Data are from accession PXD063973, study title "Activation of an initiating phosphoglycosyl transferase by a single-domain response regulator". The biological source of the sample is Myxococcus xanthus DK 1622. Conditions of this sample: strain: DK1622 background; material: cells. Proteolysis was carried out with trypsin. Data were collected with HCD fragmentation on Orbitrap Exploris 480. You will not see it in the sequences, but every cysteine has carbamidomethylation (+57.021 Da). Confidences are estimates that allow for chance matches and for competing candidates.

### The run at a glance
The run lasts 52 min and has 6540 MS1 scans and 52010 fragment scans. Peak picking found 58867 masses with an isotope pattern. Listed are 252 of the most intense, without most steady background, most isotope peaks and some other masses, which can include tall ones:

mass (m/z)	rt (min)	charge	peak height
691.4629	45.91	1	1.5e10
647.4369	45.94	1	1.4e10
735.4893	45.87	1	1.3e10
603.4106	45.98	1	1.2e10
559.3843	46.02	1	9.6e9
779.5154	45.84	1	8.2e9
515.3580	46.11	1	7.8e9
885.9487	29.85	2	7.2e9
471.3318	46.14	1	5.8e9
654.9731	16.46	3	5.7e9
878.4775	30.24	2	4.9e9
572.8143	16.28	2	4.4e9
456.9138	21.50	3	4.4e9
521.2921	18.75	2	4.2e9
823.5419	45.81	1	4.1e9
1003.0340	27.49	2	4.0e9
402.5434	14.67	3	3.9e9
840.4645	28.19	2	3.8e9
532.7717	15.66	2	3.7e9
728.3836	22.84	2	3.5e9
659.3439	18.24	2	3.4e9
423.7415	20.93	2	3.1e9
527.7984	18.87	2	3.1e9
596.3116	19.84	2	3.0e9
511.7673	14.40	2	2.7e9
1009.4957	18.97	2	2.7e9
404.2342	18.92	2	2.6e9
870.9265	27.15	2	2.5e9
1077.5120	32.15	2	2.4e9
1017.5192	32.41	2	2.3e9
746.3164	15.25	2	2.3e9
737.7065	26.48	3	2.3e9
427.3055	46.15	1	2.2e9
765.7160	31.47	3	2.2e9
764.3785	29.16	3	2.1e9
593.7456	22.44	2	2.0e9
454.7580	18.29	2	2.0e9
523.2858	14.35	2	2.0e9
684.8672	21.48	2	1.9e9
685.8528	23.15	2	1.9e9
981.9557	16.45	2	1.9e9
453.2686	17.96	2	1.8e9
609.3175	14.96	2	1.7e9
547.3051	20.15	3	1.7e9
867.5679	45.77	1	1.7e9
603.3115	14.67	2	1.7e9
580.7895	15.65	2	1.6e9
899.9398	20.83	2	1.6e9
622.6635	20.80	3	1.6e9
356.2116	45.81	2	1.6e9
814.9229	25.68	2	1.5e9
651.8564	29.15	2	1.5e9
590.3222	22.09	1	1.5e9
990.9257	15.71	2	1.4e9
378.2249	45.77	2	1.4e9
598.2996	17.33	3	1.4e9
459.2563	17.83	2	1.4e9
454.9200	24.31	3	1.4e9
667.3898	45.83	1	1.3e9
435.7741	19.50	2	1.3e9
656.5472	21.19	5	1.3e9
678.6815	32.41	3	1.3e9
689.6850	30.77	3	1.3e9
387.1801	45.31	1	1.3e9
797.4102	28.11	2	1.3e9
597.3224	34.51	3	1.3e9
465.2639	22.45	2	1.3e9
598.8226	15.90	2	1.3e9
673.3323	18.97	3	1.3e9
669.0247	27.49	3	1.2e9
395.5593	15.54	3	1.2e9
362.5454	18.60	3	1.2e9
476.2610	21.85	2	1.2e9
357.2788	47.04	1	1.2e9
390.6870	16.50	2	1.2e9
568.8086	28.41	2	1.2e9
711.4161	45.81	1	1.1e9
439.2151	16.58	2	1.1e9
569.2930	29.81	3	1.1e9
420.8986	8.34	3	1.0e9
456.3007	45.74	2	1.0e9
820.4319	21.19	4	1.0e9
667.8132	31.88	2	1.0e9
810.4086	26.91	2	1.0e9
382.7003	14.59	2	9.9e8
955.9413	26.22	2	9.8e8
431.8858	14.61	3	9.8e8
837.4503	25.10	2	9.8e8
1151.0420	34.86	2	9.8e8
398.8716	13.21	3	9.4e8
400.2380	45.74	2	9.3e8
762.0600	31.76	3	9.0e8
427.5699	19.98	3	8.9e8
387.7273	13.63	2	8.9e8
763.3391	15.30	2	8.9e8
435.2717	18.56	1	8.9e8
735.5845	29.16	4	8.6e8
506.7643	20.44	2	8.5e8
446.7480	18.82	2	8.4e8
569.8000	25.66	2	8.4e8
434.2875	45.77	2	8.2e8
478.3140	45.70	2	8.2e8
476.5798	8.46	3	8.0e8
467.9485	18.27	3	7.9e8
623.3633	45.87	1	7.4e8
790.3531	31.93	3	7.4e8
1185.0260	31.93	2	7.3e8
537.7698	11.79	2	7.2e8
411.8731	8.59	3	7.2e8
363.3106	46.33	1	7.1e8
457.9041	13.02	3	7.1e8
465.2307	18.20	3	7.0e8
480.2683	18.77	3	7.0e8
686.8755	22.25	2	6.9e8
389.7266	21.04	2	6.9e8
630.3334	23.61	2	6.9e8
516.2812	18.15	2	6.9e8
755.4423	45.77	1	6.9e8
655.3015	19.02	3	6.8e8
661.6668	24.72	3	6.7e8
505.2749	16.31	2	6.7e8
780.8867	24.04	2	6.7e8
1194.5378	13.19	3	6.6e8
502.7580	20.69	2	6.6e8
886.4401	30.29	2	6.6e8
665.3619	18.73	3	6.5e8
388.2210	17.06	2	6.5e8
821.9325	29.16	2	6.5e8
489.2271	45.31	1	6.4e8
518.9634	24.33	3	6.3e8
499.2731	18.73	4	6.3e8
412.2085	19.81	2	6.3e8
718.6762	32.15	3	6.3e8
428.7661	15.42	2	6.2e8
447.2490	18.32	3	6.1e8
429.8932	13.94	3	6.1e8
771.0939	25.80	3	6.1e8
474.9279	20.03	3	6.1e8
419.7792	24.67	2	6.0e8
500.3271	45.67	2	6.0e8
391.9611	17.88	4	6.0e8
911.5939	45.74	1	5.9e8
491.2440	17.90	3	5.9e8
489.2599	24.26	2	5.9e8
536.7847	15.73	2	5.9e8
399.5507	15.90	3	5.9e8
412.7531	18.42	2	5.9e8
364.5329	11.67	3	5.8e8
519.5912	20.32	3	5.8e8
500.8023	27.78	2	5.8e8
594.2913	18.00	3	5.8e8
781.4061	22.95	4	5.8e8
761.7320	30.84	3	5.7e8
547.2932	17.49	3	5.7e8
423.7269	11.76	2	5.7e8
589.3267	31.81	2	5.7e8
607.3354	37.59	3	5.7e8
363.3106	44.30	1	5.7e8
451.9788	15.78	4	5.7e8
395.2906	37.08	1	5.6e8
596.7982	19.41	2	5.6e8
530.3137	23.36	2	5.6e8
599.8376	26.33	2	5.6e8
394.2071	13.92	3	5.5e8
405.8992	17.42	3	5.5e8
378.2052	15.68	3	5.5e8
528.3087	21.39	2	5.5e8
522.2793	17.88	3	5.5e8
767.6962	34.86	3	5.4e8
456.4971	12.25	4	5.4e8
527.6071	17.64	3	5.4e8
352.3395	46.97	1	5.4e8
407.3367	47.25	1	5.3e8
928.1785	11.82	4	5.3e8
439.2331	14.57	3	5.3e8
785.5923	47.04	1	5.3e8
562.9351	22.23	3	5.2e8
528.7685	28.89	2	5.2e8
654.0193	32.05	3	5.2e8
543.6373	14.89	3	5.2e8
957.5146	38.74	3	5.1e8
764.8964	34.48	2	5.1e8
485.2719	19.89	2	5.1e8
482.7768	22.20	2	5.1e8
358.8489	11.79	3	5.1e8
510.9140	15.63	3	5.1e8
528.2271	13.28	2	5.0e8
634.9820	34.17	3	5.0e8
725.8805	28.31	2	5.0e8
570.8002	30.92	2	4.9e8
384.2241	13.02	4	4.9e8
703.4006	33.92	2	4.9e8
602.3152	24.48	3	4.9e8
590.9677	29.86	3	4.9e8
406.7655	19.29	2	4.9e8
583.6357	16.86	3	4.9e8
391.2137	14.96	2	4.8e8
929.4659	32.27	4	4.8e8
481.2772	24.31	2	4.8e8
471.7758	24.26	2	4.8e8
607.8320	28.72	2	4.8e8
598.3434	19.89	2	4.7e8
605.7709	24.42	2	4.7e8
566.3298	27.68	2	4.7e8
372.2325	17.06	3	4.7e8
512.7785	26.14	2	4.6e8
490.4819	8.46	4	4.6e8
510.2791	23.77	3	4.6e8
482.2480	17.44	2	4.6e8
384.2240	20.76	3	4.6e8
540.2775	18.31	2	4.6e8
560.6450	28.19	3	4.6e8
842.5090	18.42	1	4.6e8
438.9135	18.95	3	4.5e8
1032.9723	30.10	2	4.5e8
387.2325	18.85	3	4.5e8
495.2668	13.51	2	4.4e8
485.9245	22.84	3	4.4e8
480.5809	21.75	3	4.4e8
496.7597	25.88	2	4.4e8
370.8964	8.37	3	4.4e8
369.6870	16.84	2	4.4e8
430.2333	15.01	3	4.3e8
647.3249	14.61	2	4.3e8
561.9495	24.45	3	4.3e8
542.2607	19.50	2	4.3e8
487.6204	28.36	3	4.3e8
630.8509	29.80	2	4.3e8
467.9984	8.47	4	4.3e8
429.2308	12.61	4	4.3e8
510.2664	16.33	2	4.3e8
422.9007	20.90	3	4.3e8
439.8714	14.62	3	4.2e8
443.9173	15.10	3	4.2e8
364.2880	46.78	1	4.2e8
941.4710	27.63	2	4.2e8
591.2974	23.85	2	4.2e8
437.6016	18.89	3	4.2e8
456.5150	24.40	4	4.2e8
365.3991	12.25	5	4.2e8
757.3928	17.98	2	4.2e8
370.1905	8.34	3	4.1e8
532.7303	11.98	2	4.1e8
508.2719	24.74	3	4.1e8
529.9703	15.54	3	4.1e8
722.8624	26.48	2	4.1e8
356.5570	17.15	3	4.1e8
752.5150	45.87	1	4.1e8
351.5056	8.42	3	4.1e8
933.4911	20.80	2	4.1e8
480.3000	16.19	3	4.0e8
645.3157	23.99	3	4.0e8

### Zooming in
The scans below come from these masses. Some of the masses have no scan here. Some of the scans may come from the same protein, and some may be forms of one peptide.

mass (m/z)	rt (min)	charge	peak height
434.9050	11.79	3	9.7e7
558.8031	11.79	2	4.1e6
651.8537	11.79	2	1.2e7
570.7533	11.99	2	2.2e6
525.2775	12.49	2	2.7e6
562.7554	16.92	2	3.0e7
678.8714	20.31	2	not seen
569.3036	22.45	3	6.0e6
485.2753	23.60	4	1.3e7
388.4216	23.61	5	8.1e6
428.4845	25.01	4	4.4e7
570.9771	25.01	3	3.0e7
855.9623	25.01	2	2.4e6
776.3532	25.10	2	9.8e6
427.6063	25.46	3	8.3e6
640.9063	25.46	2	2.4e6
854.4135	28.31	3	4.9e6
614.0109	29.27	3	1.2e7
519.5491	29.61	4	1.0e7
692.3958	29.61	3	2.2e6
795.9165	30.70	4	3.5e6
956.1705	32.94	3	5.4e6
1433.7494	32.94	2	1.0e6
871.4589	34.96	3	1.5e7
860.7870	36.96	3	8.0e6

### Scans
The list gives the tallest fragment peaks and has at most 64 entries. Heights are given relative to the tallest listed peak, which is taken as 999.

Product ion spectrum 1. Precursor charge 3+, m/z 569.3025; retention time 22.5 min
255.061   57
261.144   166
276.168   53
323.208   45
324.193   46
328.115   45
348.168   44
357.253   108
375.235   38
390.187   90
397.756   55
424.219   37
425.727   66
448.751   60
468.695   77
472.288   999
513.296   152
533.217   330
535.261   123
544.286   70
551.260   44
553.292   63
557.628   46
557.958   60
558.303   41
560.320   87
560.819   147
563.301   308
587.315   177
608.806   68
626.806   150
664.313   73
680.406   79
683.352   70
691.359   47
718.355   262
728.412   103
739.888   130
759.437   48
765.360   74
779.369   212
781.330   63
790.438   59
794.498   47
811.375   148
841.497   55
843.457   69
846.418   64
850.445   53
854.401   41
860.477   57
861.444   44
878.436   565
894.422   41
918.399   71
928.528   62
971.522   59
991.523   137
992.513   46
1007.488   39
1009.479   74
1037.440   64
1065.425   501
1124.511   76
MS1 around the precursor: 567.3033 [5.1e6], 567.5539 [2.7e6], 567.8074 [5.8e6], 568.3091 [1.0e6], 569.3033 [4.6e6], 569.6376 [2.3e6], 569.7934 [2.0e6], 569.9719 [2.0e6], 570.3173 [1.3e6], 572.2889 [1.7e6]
Proposed sequence: QVLLKDYQMDPVTR [99%]
Protein: Large ribosomal subunit protein bL25 (rplY, Q1D293)
Peaks accounted for: 276.17 is y2 | 323.21 is b3-18 | 324.19 is b3-17 | 375.24 is y3 | 472.29 is y4 | 563.30 is precursor-18(3+) | 587.32 is y5 | 608.81 is b10-18(2+) | 626.81 is y10(2+) | 680.41 is b6-17 | 683.35 is y11(2+) | 718.36 is y6 | 739.89 is y12(2+) | 843.46 is b7-17 | 846.42 is y7 | 860.48 is b7 | 971.52 is b8-17 | 1009.48 is y8 | 1124.51 is y9

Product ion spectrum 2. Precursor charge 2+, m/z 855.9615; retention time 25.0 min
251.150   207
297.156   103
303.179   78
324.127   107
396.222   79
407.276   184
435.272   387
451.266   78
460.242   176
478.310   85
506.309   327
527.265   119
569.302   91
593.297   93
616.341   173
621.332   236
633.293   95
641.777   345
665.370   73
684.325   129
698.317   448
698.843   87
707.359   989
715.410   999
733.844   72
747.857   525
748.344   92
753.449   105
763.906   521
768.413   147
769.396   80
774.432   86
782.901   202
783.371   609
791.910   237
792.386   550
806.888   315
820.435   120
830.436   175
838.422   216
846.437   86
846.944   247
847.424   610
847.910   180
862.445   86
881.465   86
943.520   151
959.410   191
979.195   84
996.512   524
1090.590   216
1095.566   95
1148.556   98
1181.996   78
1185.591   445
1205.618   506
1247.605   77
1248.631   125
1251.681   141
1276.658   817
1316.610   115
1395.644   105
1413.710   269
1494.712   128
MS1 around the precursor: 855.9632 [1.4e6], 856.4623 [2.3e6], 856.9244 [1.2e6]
Proposed sequence: AILHADFLDVRPTDK [99%]
Protein: Large ribosomal subunit protein bL25 (rplY, Q1D293)
Peaks accounted for: 251.15 is internal-LH | 324.13 is internal-HAD | 407.28 is a4 | 435.27 is b4 | 460.24 is y4 | 506.31 is b5 | 616.34 is y5 | 621.33 is b6 | 698.84 is y12-17(2+) | 707.36 is y12(2+) | 715.41 is y6 | 763.91 is y13(2+) | 768.41 is b7 | 782.90 is b14(2+) | 820.44 is y14(2+) | 830.44 is y7 | 943.52 is y8 | 996.51 is b9 | 1090.59 is y9 | 1205.62 is y10 | 1251.68 is b11 | 1276.66 is y11 | 1413.71 is y12

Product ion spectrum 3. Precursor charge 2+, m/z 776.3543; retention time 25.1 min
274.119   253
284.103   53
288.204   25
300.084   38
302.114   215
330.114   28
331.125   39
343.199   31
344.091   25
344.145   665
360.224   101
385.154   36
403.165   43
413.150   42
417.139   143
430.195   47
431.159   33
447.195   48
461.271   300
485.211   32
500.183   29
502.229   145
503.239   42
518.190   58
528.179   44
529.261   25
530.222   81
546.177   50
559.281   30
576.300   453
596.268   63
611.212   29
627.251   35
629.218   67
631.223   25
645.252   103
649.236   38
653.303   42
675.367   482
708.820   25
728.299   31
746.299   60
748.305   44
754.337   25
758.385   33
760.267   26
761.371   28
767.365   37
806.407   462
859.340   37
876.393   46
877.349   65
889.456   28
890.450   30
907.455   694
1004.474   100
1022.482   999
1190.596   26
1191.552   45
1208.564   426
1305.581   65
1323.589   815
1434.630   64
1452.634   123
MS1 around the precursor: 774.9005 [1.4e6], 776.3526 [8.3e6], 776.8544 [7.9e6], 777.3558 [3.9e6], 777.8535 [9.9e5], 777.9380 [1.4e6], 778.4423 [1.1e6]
Proposed sequence: VEDWDTMVDTNVK [99%]
Protein: Oxidoreductase, short chain dehydrogenase/reductase family (MXAN_6869, Q1CX87)
Peaks accounted for: 274.12 is internal-DW-28 | 302.11 is internal-DW | 331.13 is internal-DTN | 343.20 is y3-17 | 344.15 is b3 | 360.22 is y3 | 417.14 is internal-DWD | 430.20 is internal-VDTN | 431.16 is internal-EDW | 461.27 is y4 | 502.23 is a4 | 518.19 is internal-DWDT | 530.22 is b4 | 576.30 is y5 | 596.27 is y10-17(2+) | 645.25 is b5 | 675.37 is y6 | 746.30 is b6 | 806.41 is y7 | 907.46 is y8 | 1004.47 is y9-18 | 1022.48 is y9 | 1208.56 is y10 | 1305.58 is y11-18 | 1323.59 is y11 | 1434.63 is y12-18 | 1452.63 is y12

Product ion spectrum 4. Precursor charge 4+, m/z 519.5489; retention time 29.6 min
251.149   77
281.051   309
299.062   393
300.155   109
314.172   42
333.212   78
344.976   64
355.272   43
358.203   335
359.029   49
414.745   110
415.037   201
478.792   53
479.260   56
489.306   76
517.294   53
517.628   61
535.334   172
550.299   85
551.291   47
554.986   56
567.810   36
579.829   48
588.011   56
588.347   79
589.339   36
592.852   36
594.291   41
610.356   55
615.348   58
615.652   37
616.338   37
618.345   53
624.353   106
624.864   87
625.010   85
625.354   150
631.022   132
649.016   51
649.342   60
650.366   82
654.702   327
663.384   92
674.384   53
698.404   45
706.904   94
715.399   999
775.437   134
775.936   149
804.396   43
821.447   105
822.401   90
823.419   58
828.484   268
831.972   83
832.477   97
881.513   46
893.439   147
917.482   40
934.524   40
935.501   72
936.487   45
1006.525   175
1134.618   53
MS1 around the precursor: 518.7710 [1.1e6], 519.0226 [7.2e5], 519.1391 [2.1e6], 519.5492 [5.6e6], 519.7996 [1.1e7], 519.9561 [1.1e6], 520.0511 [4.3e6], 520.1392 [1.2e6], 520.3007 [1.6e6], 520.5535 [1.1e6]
Proposed sequence: IAEVLHIN(deam)DLKLPEGVSVK [98%]
Protein: Large ribosomal subunit protein bL25 (rplY, Q1D293)
Peaks accounted for: 251.15 is internal-LH | 300.16 is internal-AEV | 314.17 is b3 | 333.21 is y3 | 355.27 is internal-LKL | 358.20 is y7(2+) | 414.75 is y8(2+) | 478.79 is y9(2+) | 479.26 is internal-EVLH | 489.31 is y5 | 517.29 is y14(3+) | 517.63 is y14(3+) iso1 | 535.33 is y10(2+) | 554.99 is y15(3+) | 588.01 is y16(3+) | 588.35 is y16(3+) iso1 | 592.85 is y11(2+) | 615.35 is b11-18(2+) | 618.35 is y6 | 624.35 is b11(2+) | 631.02 is y17(3+) | 650.37 is y12(2+) | 654.70 is y18(3+) | 663.38 is b6 | 706.90 is y13(2+) | 715.40 is y7 | 775.44 is y14(2+) | 775.94 is y14(2+) iso1 | 828.48 is y8 | 831.97 is y15(2+) | 832.48 is y15(2+) iso1 | 881.51 is y16(2+) | 1006.53 is b9

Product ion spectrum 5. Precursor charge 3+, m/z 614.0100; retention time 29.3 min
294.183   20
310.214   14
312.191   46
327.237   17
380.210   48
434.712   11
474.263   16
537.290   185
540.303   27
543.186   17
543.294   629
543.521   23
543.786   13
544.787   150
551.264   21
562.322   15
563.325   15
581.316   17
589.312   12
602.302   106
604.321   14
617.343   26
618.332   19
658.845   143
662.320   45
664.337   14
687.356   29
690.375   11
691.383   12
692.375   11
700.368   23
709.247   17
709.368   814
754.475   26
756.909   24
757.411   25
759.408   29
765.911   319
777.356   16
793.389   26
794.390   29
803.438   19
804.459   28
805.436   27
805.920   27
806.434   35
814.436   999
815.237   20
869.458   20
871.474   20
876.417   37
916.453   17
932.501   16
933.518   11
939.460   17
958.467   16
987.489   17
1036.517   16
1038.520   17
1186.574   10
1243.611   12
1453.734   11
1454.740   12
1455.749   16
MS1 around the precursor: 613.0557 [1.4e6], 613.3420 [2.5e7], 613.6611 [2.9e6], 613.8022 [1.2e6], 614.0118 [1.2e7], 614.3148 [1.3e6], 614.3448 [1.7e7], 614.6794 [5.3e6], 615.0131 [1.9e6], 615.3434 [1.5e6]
Proposed sequence: VLPLTLDITDREAVER [99%]
Protein: Oxidoreductase, short chain dehydrogenase/reductase family (MXAN_6869, Q1CX87)
Peaks accounted for: 294.18 is internal-PLT-18 | 310.21 is b3 | 312.19 is internal-PLT | 380.21 is y6(2+) | 474.26 is y4 | 540.30 is internal-PLTLD | 543.29 is y14(3+) | 544.79 is y9(2+) | 602.30 is y10(2+) | 658.85 is y11(2+) | 700.37 is y12-18(2+) | 709.37 is y12(2+) | 756.91 is y13-18(2+) | 757.41 is y13-17(2+) | 759.41 is y6 | 765.91 is y13(2+) | 805.44 is y14-18(2+) | 805.92 is y14-17(2+) | 814.44 is y14(2+) | 958.47 is y8-17 | 1186.57 is y10-17

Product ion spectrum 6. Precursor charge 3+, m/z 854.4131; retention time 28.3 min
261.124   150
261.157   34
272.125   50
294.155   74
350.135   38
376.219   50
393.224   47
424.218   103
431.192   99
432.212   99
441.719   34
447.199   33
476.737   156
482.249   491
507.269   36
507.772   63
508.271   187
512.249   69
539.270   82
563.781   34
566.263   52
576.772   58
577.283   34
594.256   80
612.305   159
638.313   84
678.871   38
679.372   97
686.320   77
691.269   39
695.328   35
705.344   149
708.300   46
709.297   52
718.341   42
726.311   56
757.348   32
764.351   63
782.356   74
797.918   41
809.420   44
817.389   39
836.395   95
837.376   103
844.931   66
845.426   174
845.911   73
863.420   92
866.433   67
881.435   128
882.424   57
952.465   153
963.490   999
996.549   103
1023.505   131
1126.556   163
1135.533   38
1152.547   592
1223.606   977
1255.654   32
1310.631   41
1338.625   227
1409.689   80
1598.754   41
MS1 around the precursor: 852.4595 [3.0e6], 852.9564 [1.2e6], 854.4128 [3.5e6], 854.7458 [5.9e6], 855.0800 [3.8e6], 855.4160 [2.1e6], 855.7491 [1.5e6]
Proposed sequence: GHVVNMGSVAAEWPYPGGNVYGATK [99%]
Protein: Oxidoreductase, short chain dehydrogenase/reductase family (MXAN_6869, Q1CX87)
Peaks accounted for: 261.12 is internal-PY | 272.13 is internal-AAE | 294.16 is b3 | 376.22 is y4 | 393.22 is b4 | 432.21 is b9-18(2+) | 476.74 is b10(2+) | 482.25 is y10(2+) | 507.27 is b5 | 512.25 is b11(2+) | 563.78 is y11(2+) | 576.77 is b12(2+) | 612.31 is y12(2+) | 638.31 is b6 | 695.33 is b7 | 705.34 is y13(2+) | 718.34 is b14(2+) | 764.35 is b8-18 | 782.36 is b8 | 809.42 is y8 | 863.42 is b9-18 | 866.43 is y9 | 881.44 is b9 | 952.47 is b10 | 963.49 is y10 | 1023.51 is b11 | 1126.56 is y11 | 1135.53 is b12-17 | 1152.55 is b12 | 1223.61 is y12 | 1310.63 is a13 | 1338.63 is b13 | 1409.69 is y13 | 1598.75 is b15

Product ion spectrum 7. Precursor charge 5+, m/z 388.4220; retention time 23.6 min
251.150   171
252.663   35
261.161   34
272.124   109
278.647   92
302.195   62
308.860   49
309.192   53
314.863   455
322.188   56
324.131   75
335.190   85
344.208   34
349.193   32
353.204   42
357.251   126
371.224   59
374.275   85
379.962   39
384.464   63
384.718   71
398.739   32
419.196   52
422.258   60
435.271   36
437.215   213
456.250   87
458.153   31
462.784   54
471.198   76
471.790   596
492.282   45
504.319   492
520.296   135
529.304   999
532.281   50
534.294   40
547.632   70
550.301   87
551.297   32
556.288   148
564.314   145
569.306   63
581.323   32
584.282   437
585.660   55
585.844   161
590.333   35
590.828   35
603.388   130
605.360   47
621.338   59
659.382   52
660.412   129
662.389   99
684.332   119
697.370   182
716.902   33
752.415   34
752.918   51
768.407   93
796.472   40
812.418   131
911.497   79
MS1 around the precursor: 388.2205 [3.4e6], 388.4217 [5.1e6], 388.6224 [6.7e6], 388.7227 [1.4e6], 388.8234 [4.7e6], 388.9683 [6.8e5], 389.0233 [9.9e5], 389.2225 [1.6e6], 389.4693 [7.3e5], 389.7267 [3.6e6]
Against scan 2, this peptide measures about 227.17 Da heavier. Recurring here: scan 2's b4, b6 and b7.
Proposed sequence: AILHADFLDVRPTDKVK [99%]
Protein: Large ribosomal subunit protein bL25 (rplY, Q1D293)
Peaks accounted for: 251.15 is internal-LH | 261.16 is internal-FL | 314.86 is y8(3+) | 322.19 is internal-LHA | 324.13 is internal-HAD | 344.21 is y6(2+) | 353.20 is y9(3+) | 357.25 is y3-17 | 374.28 is y3 | 422.26 is y7(2+) | 435.27 is b4 | 437.22 is internal-LHAD | 462.78 is y8-18(2+) | 471.20 is internal-HADF | 471.79 is y8(2+) | 520.30 is y9-18(2+) | 529.30 is y9(2+) | 547.63 is y14(3+) | 585.84 is y10(2+) | 621.34 is b6 | 659.38 is y11(2+) | 716.90 is y12(2+) | 752.42 is y13(2+) | 752.92 is y13(2+) iso1 | 768.41 is b7 | 812.42 is y14-17(2+)

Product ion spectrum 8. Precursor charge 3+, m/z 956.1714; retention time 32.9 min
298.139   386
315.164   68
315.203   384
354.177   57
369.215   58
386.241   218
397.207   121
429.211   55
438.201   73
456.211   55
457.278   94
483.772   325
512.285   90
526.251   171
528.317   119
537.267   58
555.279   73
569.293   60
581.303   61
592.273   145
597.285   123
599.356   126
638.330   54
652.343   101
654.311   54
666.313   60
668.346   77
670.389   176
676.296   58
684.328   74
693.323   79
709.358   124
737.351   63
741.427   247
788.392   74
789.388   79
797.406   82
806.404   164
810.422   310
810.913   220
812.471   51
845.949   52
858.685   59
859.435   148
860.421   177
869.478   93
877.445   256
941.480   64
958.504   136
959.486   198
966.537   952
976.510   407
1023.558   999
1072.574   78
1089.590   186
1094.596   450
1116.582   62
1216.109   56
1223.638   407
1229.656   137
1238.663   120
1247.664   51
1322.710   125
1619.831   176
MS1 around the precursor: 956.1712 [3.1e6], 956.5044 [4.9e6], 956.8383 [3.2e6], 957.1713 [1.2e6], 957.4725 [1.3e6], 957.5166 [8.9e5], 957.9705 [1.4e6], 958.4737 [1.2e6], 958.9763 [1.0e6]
Proposed sequence: TNVNYTLAVISAPEAVEAGPGAAAAAAAPAK [99%]
Protein: Large ribosomal subunit protein bL25 (rplY, Q1D293)
Peaks accounted for: 298.14 is b3-17 | 315.16 is b3 | 315.20 is y3 | 369.22 is y4-17 | 386.24 is y4 | 397.21 is internal-PEAV | 429.21 is b4 | 457.28 is y5 | 483.77 is y12(2+) | 512.29 is y13(2+) | 526.25 is internal-PEAVE | 528.32 is y6 | 592.27 is b5 | 597.29 is internal-PEAVEA | 599.36 is y7 | 670.39 is y8 | 676.30 is b6-17 | 693.32 is b6 | 741.43 is y9 | 788.39 is b7-18 | 806.40 is b7 | 810.42 is y19(2+) | 812.47 is y10 | 845.95 is y20(2+) | 859.44 is b8-18 | 860.42 is b8-17 | 869.48 is y11 | 877.45 is b8 | 958.50 is b9-18 | 959.49 is b9-17 | 966.54 is y12 | 976.51 is b9 | 1023.56 is y13 | 1072.57 is b10-17 | 1089.59 is b10 | 1094.60 is y14 | 1223.64 is y15 | 1229.66 is b12-18 | 1247.66 is b12 | 1322.71 is y16 | 1619.83 is y19

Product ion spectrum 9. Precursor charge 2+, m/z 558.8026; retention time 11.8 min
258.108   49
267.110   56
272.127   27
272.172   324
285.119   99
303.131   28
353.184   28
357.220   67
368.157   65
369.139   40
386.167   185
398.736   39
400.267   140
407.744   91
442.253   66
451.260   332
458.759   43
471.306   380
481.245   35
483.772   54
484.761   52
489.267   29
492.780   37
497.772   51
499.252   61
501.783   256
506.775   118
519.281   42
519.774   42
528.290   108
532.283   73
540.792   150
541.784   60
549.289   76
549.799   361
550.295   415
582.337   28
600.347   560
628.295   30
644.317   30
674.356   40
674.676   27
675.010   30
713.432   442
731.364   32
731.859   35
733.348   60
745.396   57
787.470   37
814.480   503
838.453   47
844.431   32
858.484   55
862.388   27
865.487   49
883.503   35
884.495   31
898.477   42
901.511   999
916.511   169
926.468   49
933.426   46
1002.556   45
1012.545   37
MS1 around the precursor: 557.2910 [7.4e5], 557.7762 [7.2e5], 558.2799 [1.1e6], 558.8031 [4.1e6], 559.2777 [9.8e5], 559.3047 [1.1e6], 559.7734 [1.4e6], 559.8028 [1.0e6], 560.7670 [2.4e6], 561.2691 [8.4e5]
Proposed sequence: NTSTLEAKPR [99%]
Protein: Large ribosomal subunit protein bL25 (rplY, Q1D293)
Peaks accounted for: 272.17 is y2 | 285.12 is b3-18 | 303.13 is b3 | 357.22 is y6(2+) | 386.17 is b4-18 | 398.74 is y7-18(2+) | 400.27 is y3 | 407.74 is y7(2+) | 442.25 is y8-18(2+) | 451.26 is y8(2+) | 471.31 is y4 | 492.78 is y9-18(2+) | 499.25 is b5-18 | 501.78 is y9(2+) | 549.80 is precursor-18(2+) | 550.30 is precursor-17(2+) | 582.34 is y5-18 | 600.35 is y5 | 628.30 is b6-18 | 713.43 is y6 | 814.48 is y7 | 883.50 is y8-18 | 901.51 is y8 | 1002.56 is y9

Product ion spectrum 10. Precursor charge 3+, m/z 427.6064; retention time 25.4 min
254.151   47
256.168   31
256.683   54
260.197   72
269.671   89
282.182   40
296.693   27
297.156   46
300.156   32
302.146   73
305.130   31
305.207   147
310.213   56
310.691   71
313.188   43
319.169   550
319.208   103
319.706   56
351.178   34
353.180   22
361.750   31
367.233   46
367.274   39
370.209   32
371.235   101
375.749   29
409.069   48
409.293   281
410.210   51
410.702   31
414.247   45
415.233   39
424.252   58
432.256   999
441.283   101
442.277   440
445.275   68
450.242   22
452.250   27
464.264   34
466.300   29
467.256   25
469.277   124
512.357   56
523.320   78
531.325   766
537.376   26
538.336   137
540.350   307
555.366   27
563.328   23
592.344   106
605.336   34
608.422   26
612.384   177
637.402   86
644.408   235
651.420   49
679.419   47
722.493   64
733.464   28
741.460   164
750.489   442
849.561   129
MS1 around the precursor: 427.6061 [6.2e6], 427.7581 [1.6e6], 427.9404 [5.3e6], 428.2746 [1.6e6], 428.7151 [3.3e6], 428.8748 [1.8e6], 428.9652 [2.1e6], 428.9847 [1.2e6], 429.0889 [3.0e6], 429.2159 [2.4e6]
Proposed sequence: VKVNVPLVLSGR [99%]
Protein: Large ribosomal subunit protein bL25 (rplY, Q1D293)
Peaks accounted for: 302.15 is y3-17 | 310.21 is b3-17 | 310.69 is b6-17(2+) | 313.19 is internal-VNV | 319.17 is y3 | 319.21 is b6(2+) | 367.23 is b7-17(2+) | 371.24 is y7(2+) | 375.75 is b7(2+) | 414.25 is y4-18 | 415.23 is y4-17 | 424.25 is b4-17 | 432.26 is y4 | 441.28 is b4 | 469.28 is y9-17(2+) | 512.36 is a5 | 523.32 is b5-17 | 531.33 is y5 | 540.35 is b5 | 637.40 is b6 | 644.41 is y6 | 722.49 is a7 | 733.46 is b7-17 | 741.46 is y7 | 750.49 is b7 | 849.56 is b8

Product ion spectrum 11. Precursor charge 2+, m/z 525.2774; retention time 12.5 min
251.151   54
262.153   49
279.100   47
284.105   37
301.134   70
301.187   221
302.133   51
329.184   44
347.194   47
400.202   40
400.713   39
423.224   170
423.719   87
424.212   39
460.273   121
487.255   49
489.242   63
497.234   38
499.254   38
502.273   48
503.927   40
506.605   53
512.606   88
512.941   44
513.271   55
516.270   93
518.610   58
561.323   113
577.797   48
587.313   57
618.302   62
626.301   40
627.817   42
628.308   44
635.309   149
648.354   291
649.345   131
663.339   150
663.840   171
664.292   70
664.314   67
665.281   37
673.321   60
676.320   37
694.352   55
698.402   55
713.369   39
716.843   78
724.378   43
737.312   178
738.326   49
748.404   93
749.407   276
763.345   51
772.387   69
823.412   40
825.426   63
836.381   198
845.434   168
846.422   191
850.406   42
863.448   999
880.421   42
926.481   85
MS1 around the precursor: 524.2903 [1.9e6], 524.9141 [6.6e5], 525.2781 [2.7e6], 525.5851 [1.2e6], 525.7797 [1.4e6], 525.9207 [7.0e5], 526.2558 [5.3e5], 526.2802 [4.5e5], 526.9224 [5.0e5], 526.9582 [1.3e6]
Proposed sequence: SVNTSTLEAK [99%]
Protein: Large ribosomal subunit protein bL25 (rplY, Q1D293)
Peaks accounted for: 329.18 is y3-18 | 347.19 is y3 | 423.22 is y8-18(2+) | 423.72 is y8-17(2+) | 460.27 is y4 | 516.27 is precursor-18(2+) | 561.32 is y5 | 648.35 is y6 | 749.41 is y7 | 845.43 is y8-18 | 846.42 is y8-17 | 863.45 is y8

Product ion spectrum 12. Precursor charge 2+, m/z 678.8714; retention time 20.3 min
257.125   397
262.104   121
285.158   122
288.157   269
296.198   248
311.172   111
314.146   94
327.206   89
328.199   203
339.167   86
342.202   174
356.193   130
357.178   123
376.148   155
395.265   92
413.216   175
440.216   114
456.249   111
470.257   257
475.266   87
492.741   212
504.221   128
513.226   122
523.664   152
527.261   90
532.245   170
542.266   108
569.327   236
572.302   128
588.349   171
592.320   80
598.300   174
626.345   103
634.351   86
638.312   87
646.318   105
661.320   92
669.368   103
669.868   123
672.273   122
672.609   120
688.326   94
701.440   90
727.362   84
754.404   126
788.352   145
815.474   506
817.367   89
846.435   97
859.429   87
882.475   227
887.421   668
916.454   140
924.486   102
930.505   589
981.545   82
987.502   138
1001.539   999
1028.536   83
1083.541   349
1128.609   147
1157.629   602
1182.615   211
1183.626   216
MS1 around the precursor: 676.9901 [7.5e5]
Proposed sequence: AQGVADGGLLTQAR [90%]
Protein: Large ribosomal subunit protein bL25 (rplY, Q1D293)
Peaks accounted for: 257.13 is b3 | 285.16 is internal-QGV | 328.20 is a4 | 339.17 is b4-17 | 356.19 is b4 | 475.27 is y4 | 542.27 is b6 | 588.35 is y5 | 634.35 is y13-18(2+) | 669.87 is precursor-18(2+) | 701.44 is y6 | 815.47 is y8 | 882.48 is b10 | 930.51 is y9 | 1001.54 is y10 | 1157.63 is y12 | 1182.62 is b13 | 1183.63 is b13 iso1

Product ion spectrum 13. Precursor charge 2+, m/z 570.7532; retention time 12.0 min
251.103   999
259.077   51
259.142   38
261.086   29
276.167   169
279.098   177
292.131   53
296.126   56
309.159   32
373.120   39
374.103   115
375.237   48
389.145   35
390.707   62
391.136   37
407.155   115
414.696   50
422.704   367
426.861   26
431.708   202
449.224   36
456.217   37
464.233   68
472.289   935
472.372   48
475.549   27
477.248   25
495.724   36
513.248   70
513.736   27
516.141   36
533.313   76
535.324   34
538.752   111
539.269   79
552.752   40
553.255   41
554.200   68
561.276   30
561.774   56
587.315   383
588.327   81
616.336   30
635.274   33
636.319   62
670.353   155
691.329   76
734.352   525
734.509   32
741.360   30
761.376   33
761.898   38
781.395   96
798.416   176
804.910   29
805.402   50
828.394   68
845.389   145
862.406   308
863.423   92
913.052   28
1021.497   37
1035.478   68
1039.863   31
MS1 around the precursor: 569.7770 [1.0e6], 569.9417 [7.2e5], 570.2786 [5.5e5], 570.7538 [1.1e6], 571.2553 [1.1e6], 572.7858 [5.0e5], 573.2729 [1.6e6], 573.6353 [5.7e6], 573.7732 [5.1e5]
Relative to scan 1, this peptide measures about 565.39 Da lighter. Shared peaks include that scan's y2, y3, y4 and y5.
Proposed sequence: DYQM(ox)DPVTR [99%]
Protein: Large ribosomal subunit protein bL25 (rplY, Q1D293)
Peaks accounted for: 251.10 is a2 | 259.14 is y2-17 | 261.09 is b2-18 | 276.17 is y2 | 279.10 is b2 | 292.13 is internal-YQ | 375.24 is y3 | 389.15 is b3-18 | 407.16 is b3 | 422.70 is y7-18(2+) | 431.71 is y7(2+) | 472.29 is y4 | 513.25 is y8(2+) | 538.75 is precursor-64(2+) | 554.20 is b4 | 587.32 is y5 | 670.35 is y6-64 | 734.35 is y6 | 798.42 is y7-64 | 845.39 is y7-17 | 862.41 is y7

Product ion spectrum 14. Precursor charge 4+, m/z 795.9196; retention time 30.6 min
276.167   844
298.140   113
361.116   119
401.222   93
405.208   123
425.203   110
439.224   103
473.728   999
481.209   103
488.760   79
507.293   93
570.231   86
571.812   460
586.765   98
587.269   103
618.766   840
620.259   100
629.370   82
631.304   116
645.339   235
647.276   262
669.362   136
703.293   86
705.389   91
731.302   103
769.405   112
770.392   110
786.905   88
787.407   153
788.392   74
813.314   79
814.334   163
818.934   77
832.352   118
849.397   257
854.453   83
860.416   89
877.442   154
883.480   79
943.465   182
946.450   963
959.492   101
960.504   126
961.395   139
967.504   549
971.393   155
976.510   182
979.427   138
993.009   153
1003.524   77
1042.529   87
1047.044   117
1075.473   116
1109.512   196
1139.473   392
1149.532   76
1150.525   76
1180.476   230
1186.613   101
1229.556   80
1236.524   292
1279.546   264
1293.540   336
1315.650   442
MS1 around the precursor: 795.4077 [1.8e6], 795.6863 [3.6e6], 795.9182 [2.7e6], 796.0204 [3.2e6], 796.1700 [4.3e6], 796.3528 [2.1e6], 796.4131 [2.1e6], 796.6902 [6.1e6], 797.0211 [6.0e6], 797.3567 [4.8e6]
Against scan 8, this peptide measures about 314.16 Da heavier. Recurring here: scan 8's b8 and b9. Moved by the same mass, divided by the ion's charge: that scan's y3 to 629.37 (y6 here), y13(2+) to 669.36 (y16(2+) here), y19(2+) to 967.50 (y22(2+) here).
Proposed sequence: TNVNYTLAVISAPEAVEAGPGAAAAAAAPAKDAK [60%]
Protein: Large ribosomal subunit protein bL25 (rplY, Q1D293), if the peptide is right
Peaks accounted for: 298.14 is b3-17 | 629.37 is y6 | 645.34 is y22(3+) | 669.36 is y16(2+) | 769.41 is y18(2+) | 788.39 is b7-18 | 818.93 is y19(2+) | 854.45 is y20(2+) | 860.42 is b8-17 | 877.44 is b8 | 959.49 is b9-17 | 967.50 is y22(2+) | 976.51 is b9
Likely also present: ACEAEGLTFIGPPASAMDSM(ox)GEK, charge 3, m/z 795.68; its peaks: 361.12 is b3 | 731.30 is b7 | 813.31 is y7 | 832.35 is b8 | 979.43 is b9 | 1139.47 is y11 | 1149.53 is b11 | 1236.52 is y12 | 1293.54 is y13

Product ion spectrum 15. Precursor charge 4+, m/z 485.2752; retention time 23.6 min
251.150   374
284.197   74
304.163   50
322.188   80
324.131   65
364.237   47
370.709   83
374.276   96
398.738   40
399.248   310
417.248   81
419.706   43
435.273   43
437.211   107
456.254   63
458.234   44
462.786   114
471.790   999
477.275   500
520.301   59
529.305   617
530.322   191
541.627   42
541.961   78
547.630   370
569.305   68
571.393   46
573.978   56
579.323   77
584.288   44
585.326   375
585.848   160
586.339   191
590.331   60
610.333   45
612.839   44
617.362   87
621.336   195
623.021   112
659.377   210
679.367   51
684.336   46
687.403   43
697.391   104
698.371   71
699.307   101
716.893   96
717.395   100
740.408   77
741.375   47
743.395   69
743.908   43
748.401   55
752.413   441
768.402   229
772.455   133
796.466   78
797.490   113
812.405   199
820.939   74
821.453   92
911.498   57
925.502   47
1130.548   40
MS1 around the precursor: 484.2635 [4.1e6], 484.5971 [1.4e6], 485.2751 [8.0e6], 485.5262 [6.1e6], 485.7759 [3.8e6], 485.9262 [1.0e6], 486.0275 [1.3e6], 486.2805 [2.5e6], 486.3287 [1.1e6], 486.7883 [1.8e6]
The same neutral mass as scan 7, in a different charge state and at about the same time. The peaks in common include that scan's y3, y8(2+), y9(2+), y10(2+), y11(2+), y12(2+), y13(2+) and y14(3+).
Proposed sequence: AILHADFLDVRPTDKVK [99%]
Protein: Large ribosomal subunit protein bL25 (rplY, Q1D293)
Peaks accounted for: 251.15 is internal-LH | 322.19 is internal-LHA | 324.13 is internal-HAD | 364.24 is internal-ILH | 374.28 is y3 | 435.27 is b4 | 437.21 is internal-LHAD | 462.79 is y8-18(2+) | 471.79 is y8(2+) | 520.30 is y9-18(2+) | 529.31 is y9(2+) | 547.63 is y14(3+) | 585.33 is y15(3+) | 585.85 is y10(2+) | 621.34 is b6 | 623.02 is y16(3+) | 659.38 is y11(2+) | 687.40 is y6 | 716.89 is y12(2+) | 717.40 is y12(2+) iso1 | 740.41 is a7 | 752.41 is y13(2+) | 768.40 is b7 | 820.94 is y14(2+)

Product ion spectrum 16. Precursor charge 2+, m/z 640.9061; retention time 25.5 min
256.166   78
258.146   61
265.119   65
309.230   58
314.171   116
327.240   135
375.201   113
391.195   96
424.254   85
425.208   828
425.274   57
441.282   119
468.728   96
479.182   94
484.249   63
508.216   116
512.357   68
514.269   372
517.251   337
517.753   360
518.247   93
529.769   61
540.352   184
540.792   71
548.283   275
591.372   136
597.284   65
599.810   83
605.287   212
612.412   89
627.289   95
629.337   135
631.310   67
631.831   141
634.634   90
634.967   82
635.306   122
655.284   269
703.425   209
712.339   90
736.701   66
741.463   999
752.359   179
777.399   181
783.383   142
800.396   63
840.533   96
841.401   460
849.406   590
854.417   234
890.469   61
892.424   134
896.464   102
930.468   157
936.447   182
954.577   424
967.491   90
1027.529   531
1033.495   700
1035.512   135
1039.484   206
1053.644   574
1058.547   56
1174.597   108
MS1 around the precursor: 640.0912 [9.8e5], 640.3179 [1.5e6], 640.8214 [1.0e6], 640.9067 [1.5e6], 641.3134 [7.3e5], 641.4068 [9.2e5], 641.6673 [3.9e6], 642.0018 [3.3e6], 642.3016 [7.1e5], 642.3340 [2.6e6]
The same neutral mass as scan 10, in a different charge state and at about the same time. Recurring here: that scan's b4, b5 and y7.
Proposed sequence: VKVNVPLVLSGR [99%]
Protein: Large ribosomal subunit protein bL25 (rplY, Q1D293)
Peaks accounted for: 258.15 is internal-LSG | 309.23 is b3-18 | 327.24 is b3 | 424.25 is b4-17 | 441.28 is b4 | 512.36 is a5 | 540.35 is b5 | 591.37 is y11(2+) | 741.46 is y7 | 840.53 is y8 | 954.58 is y9 | 1053.64 is y10

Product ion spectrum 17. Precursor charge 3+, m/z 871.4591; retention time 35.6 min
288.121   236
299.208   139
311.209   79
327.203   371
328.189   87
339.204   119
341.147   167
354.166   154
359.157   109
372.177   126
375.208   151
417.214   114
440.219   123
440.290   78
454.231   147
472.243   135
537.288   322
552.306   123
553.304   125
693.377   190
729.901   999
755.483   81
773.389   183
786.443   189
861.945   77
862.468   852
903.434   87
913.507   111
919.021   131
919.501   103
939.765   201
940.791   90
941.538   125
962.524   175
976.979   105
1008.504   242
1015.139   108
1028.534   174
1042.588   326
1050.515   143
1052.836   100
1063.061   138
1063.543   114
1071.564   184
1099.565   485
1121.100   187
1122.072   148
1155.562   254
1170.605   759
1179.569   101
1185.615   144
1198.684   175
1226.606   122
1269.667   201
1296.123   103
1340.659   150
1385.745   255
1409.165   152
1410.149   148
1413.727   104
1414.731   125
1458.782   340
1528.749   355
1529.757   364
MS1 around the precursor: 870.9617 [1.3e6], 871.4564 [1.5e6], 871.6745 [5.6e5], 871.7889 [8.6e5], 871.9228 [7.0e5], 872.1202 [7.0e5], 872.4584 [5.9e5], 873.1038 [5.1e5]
Proposed sequence: EIEVW(diox)SLPGAIPEKIEVDVTPMK [40%]
Protein: Large ribosomal subunit protein bL25 (rplY, Q1D293), if the peptide is right
Peaks accounted for: 339.20 is internal-LPGA | 354.17 is b3-18 | 372.18 is b3 | 375.21 is y3 | 693.38 is y12(2+) | 862.47 is y16(2+) | 919.02 is y17(2+) | 962.52 is y18(2+) | 1063.06 is y19-17(2+) | 1071.56 is y19(2+) | 1121.10 is y20(2+) | 1185.62 is y21(2+) | 1385.75 is y12

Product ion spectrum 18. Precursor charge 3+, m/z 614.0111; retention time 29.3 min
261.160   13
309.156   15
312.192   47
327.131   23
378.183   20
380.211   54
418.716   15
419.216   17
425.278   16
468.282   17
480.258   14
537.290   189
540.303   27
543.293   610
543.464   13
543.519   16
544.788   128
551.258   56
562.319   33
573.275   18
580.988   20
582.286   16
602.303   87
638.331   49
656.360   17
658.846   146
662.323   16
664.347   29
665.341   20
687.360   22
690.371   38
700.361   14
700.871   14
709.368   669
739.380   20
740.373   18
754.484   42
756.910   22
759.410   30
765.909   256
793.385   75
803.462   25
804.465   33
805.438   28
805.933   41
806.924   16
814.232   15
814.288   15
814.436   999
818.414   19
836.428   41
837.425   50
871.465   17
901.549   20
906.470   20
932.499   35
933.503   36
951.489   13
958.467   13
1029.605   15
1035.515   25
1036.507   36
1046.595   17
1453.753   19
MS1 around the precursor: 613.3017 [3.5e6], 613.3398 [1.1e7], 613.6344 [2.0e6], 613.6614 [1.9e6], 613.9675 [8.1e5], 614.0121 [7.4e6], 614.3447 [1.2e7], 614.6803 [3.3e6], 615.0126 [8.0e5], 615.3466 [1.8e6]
The same precursor as scan 5 and at about the same time. The peaks in common include that scan's y6(2+), y9(2+), y10(2+), y11(2+), y12(2+), y13(2+), y14(2+) and y14(3+).
Proposed sequence: VLPLTLDITDREAVER [90%]
Protein: Oxidoreductase, short chain dehydrogenase/reductase family (MXAN_6869, Q1CX87)
Peaks accounted for: 312.19 is internal-PLT | 380.21 is y6(2+) | 425.28 is internal-LPLT | 540.30 is internal-PLTLD | 543.29 is y14(3+) | 544.79 is y9(2+) | 580.99 is y15(3+) | 602.30 is y10(2+) | 658.85 is y11(2+) | 700.36 is y12-18(2+) | 709.37 is y12(2+) | 756.91 is y13-18(2+) | 759.41 is y6 | 765.91 is y13(2+) | 805.44 is y14-18(2+) | 805.93 is y14-18(2+) iso1 | 814.44 is y14(2+) | 958.47 is y8-17

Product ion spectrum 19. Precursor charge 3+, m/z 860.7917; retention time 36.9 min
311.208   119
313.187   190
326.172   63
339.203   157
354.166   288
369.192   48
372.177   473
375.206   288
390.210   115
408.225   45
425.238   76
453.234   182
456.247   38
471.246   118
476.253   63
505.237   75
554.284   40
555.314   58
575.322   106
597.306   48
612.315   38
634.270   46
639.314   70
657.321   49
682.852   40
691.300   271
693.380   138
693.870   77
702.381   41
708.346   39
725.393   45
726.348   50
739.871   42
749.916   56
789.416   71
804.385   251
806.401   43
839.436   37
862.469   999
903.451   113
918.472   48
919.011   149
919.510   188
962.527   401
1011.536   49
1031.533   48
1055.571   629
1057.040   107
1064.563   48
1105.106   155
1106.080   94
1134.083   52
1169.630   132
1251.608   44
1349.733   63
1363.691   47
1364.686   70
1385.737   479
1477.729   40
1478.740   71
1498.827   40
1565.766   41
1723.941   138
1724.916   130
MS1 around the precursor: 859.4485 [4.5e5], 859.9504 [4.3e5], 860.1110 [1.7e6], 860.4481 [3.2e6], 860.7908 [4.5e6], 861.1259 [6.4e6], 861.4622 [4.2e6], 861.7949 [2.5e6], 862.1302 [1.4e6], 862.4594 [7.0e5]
Proposed sequence: EIEVWSLPGAIPEKIEVDVTPMK [99%]
Protein: Large ribosomal subunit protein bL25 (rplY, Q1D293)
Peaks accounted for: 339.20 is internal-LPGA | 354.17 is b3-18 | 372.18 is b3 | 375.21 is y3 | 453.23 is b4-18 | 471.25 is b4 | 476.25 is y4 | 575.32 is y5 | 639.31 is b5-18 | 657.32 is b5 | 693.38 is y12(2+) | 726.35 is b6-18 | 749.92 is y13(2+) | 789.42 is y7 | 839.44 is b7-18 | 862.47 is y16(2+) | 918.47 is y8 | 919.01 is y17(2+) | 919.51 is y17(2+) iso1 | 962.53 is y18(2+) | 1031.53 is y9 | 1055.57 is y19(2+) | 1105.11 is y20(2+) | 1169.63 is y21(2+) | 1385.74 is y12 | 1498.83 is y13 | 1723.94 is y16

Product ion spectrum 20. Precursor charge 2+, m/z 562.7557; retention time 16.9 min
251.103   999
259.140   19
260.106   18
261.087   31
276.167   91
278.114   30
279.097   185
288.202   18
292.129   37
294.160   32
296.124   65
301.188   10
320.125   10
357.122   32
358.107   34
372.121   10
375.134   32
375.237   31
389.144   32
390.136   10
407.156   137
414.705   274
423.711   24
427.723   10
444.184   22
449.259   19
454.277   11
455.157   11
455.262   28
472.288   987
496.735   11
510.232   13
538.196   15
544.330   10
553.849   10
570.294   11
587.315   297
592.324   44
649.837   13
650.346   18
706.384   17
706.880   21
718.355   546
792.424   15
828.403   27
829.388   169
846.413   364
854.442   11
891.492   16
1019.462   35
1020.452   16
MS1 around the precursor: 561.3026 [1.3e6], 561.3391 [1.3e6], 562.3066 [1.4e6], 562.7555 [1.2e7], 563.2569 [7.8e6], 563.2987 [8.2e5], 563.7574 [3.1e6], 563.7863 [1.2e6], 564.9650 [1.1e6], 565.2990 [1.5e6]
Against scan 13, the neutral mass is about 15.99 Da lighter. The peaks in common include that scan's b2, b3, y2, y3, y4 and y5. Moved by the same mass, divided by the ion's charge: that scan's b4 to 538.20, y6 to 718.36, y7 to 846.41, y7(2+) to 423.71.
Proposed sequence: DYQMDPVTR [99%]
Protein: Large ribosomal subunit protein bL25 (rplY, Q1D293)
Peaks accounted for: 251.10 is a2 | 259.14 is y2-17 | 260.11 is internal-QM | 261.09 is b2-18 | 276.17 is y2 | 279.10 is b2 | 292.13 is internal-YQ | 294.16 is y5(2+) | 375.13 is internal-QMD | 375.24 is y3 | 389.14 is b3-18 | 407.16 is b3 | 414.71 is y7-18(2+) | 423.71 is y7(2+) | 454.28 is y4-18 | 455.26 is y4-17 | 472.29 is y4 | 538.20 is b4 | 587.32 is y5 | 718.36 is y6 | 828.40 is y7-18 | 829.39 is y7-17 | 846.41 is y7

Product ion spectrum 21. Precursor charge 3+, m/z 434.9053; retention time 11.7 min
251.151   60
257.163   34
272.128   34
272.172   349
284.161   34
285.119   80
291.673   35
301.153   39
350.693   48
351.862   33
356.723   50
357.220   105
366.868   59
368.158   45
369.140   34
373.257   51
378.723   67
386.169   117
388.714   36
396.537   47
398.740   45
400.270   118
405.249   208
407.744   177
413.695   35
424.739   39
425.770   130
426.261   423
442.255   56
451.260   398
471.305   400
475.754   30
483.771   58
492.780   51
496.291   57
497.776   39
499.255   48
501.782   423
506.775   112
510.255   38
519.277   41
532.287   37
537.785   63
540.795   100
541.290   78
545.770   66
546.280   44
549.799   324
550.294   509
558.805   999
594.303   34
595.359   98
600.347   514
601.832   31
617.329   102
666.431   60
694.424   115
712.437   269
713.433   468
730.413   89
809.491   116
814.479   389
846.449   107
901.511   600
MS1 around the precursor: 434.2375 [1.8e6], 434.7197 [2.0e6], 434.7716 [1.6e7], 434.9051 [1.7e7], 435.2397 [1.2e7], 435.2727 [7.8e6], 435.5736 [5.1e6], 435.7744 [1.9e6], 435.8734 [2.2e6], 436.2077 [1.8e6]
Against scan 9, the neutral mass is about 186.10 Da heavier. The two peak together, so the shorter may have broken off the longer in the ion source. The peaks in common include that scan's y5, y6, y6(2+), y7, y7(2+), y8, y8(2+) and y9(2+).
Proposed sequence: SVNTSTLEAKPR [99%]
Protein: Large ribosomal subunit protein bL25 (rplY, Q1D293)
Peaks accounted for: 272.17 is y2 | 291.67 is y5-18(2+) | 301.15 is b3 | 357.22 is y6(2+) | 398.74 is y7-18(2+) | 400.27 is y3 | 407.74 is y7(2+) | 442.26 is y8-18(2+) | 451.26 is y8(2+) | 471.31 is y4 | 492.78 is y9-18(2+) | 501.78 is y9(2+) | 549.80 is y10-18(2+) | 550.29 is y10-17(2+) | 558.81 is y10(2+) | 600.35 is y5 | 713.43 is y6 | 814.48 is y7 | 901.51 is y8

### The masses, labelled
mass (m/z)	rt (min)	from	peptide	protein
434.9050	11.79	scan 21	SVNTSTLEAKPR	rplY
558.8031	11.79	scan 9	NTSTLEAKPR	rplY
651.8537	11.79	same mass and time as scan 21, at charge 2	SVNTSTLEAKPR	rplY
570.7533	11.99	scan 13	DYQM(ox)DPVTR	rplY
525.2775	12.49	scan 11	SVNTSTLEAK	rplY
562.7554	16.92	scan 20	DYQMDPVTR	rplY
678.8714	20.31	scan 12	AQGVADGGLLTQAR	rplY
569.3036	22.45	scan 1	QVLLKDYQMDPVTR	rplY
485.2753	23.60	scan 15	AILHADFLDVRPTDKVK	rplY
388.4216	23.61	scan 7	AILHADFLDVRPTDKVK	rplY
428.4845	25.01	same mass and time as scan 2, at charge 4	AILHADFLDVRPTDK	rplY
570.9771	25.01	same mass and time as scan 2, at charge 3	AILHADFLDVRPTDK	rplY
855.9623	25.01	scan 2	AILHADFLDVRPTDK	rplY
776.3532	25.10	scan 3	VEDWDTMVDTNVK	Oxidoreductase, short chain dehydrogenase/reductase family (Q1CX87)
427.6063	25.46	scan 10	VKVNVPLVLSGR	rplY
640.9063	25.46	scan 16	VKVNVPLVLSGR	rplY
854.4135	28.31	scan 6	GHVVNMGSVAAEWPYPGGNVYGATK	Oxidoreductase, short chain dehydrogenase/reductase family (Q1CX87)
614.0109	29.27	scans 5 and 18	VLPLTLDITDREAVER	Oxidoreductase, short chain dehydrogenase/reductase family (Q1CX87)
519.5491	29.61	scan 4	IAEVLHIN(deam)DLKLPEGVSVK	rplY
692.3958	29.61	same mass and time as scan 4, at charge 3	IAEVLHIN(deam)DLKLPEGVSVK	rplY
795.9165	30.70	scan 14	TNVNYTLAVISAPEAVEAGPGAAAAAAAPAKDAK (uncertain)	rplY, if the peptide is right
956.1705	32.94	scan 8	TNVNYTLAVISAPEAVEAGPGAAAAAAAPAK	rplY
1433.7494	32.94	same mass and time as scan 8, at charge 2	TNVNYTLAVISAPEAVEAGPGAAAAAAAPAK	rplY
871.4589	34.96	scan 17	EIEVW(diox)SLPGAIPEKIEVDVTPMK (only a guess)	rplY, if the peptide is right
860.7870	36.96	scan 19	EIEVWSLPGAIPEKIEVDVTPMK	rplY

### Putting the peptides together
- Scans 1, 2, 4, 7, 8, 9, 10, 11, 12, 13, 15, 16, 19, 20 and 21: 12 peptides of Large ribosomal subunit protein bL25 (rplY, Q1D293). These scans cover residues 2-13, 76-130 and 132-204 of its 220 residues. Scans 14 and 17 may belong here too.
- Scans 3, 5, 6 and 18: 3 peptides of Oxidoreductase, short chain dehydrogenase/reductase family (MXAN_6869, Q1CX87). These scans cover residues 48-63, 96-108 and 127-151 of its 249 residues.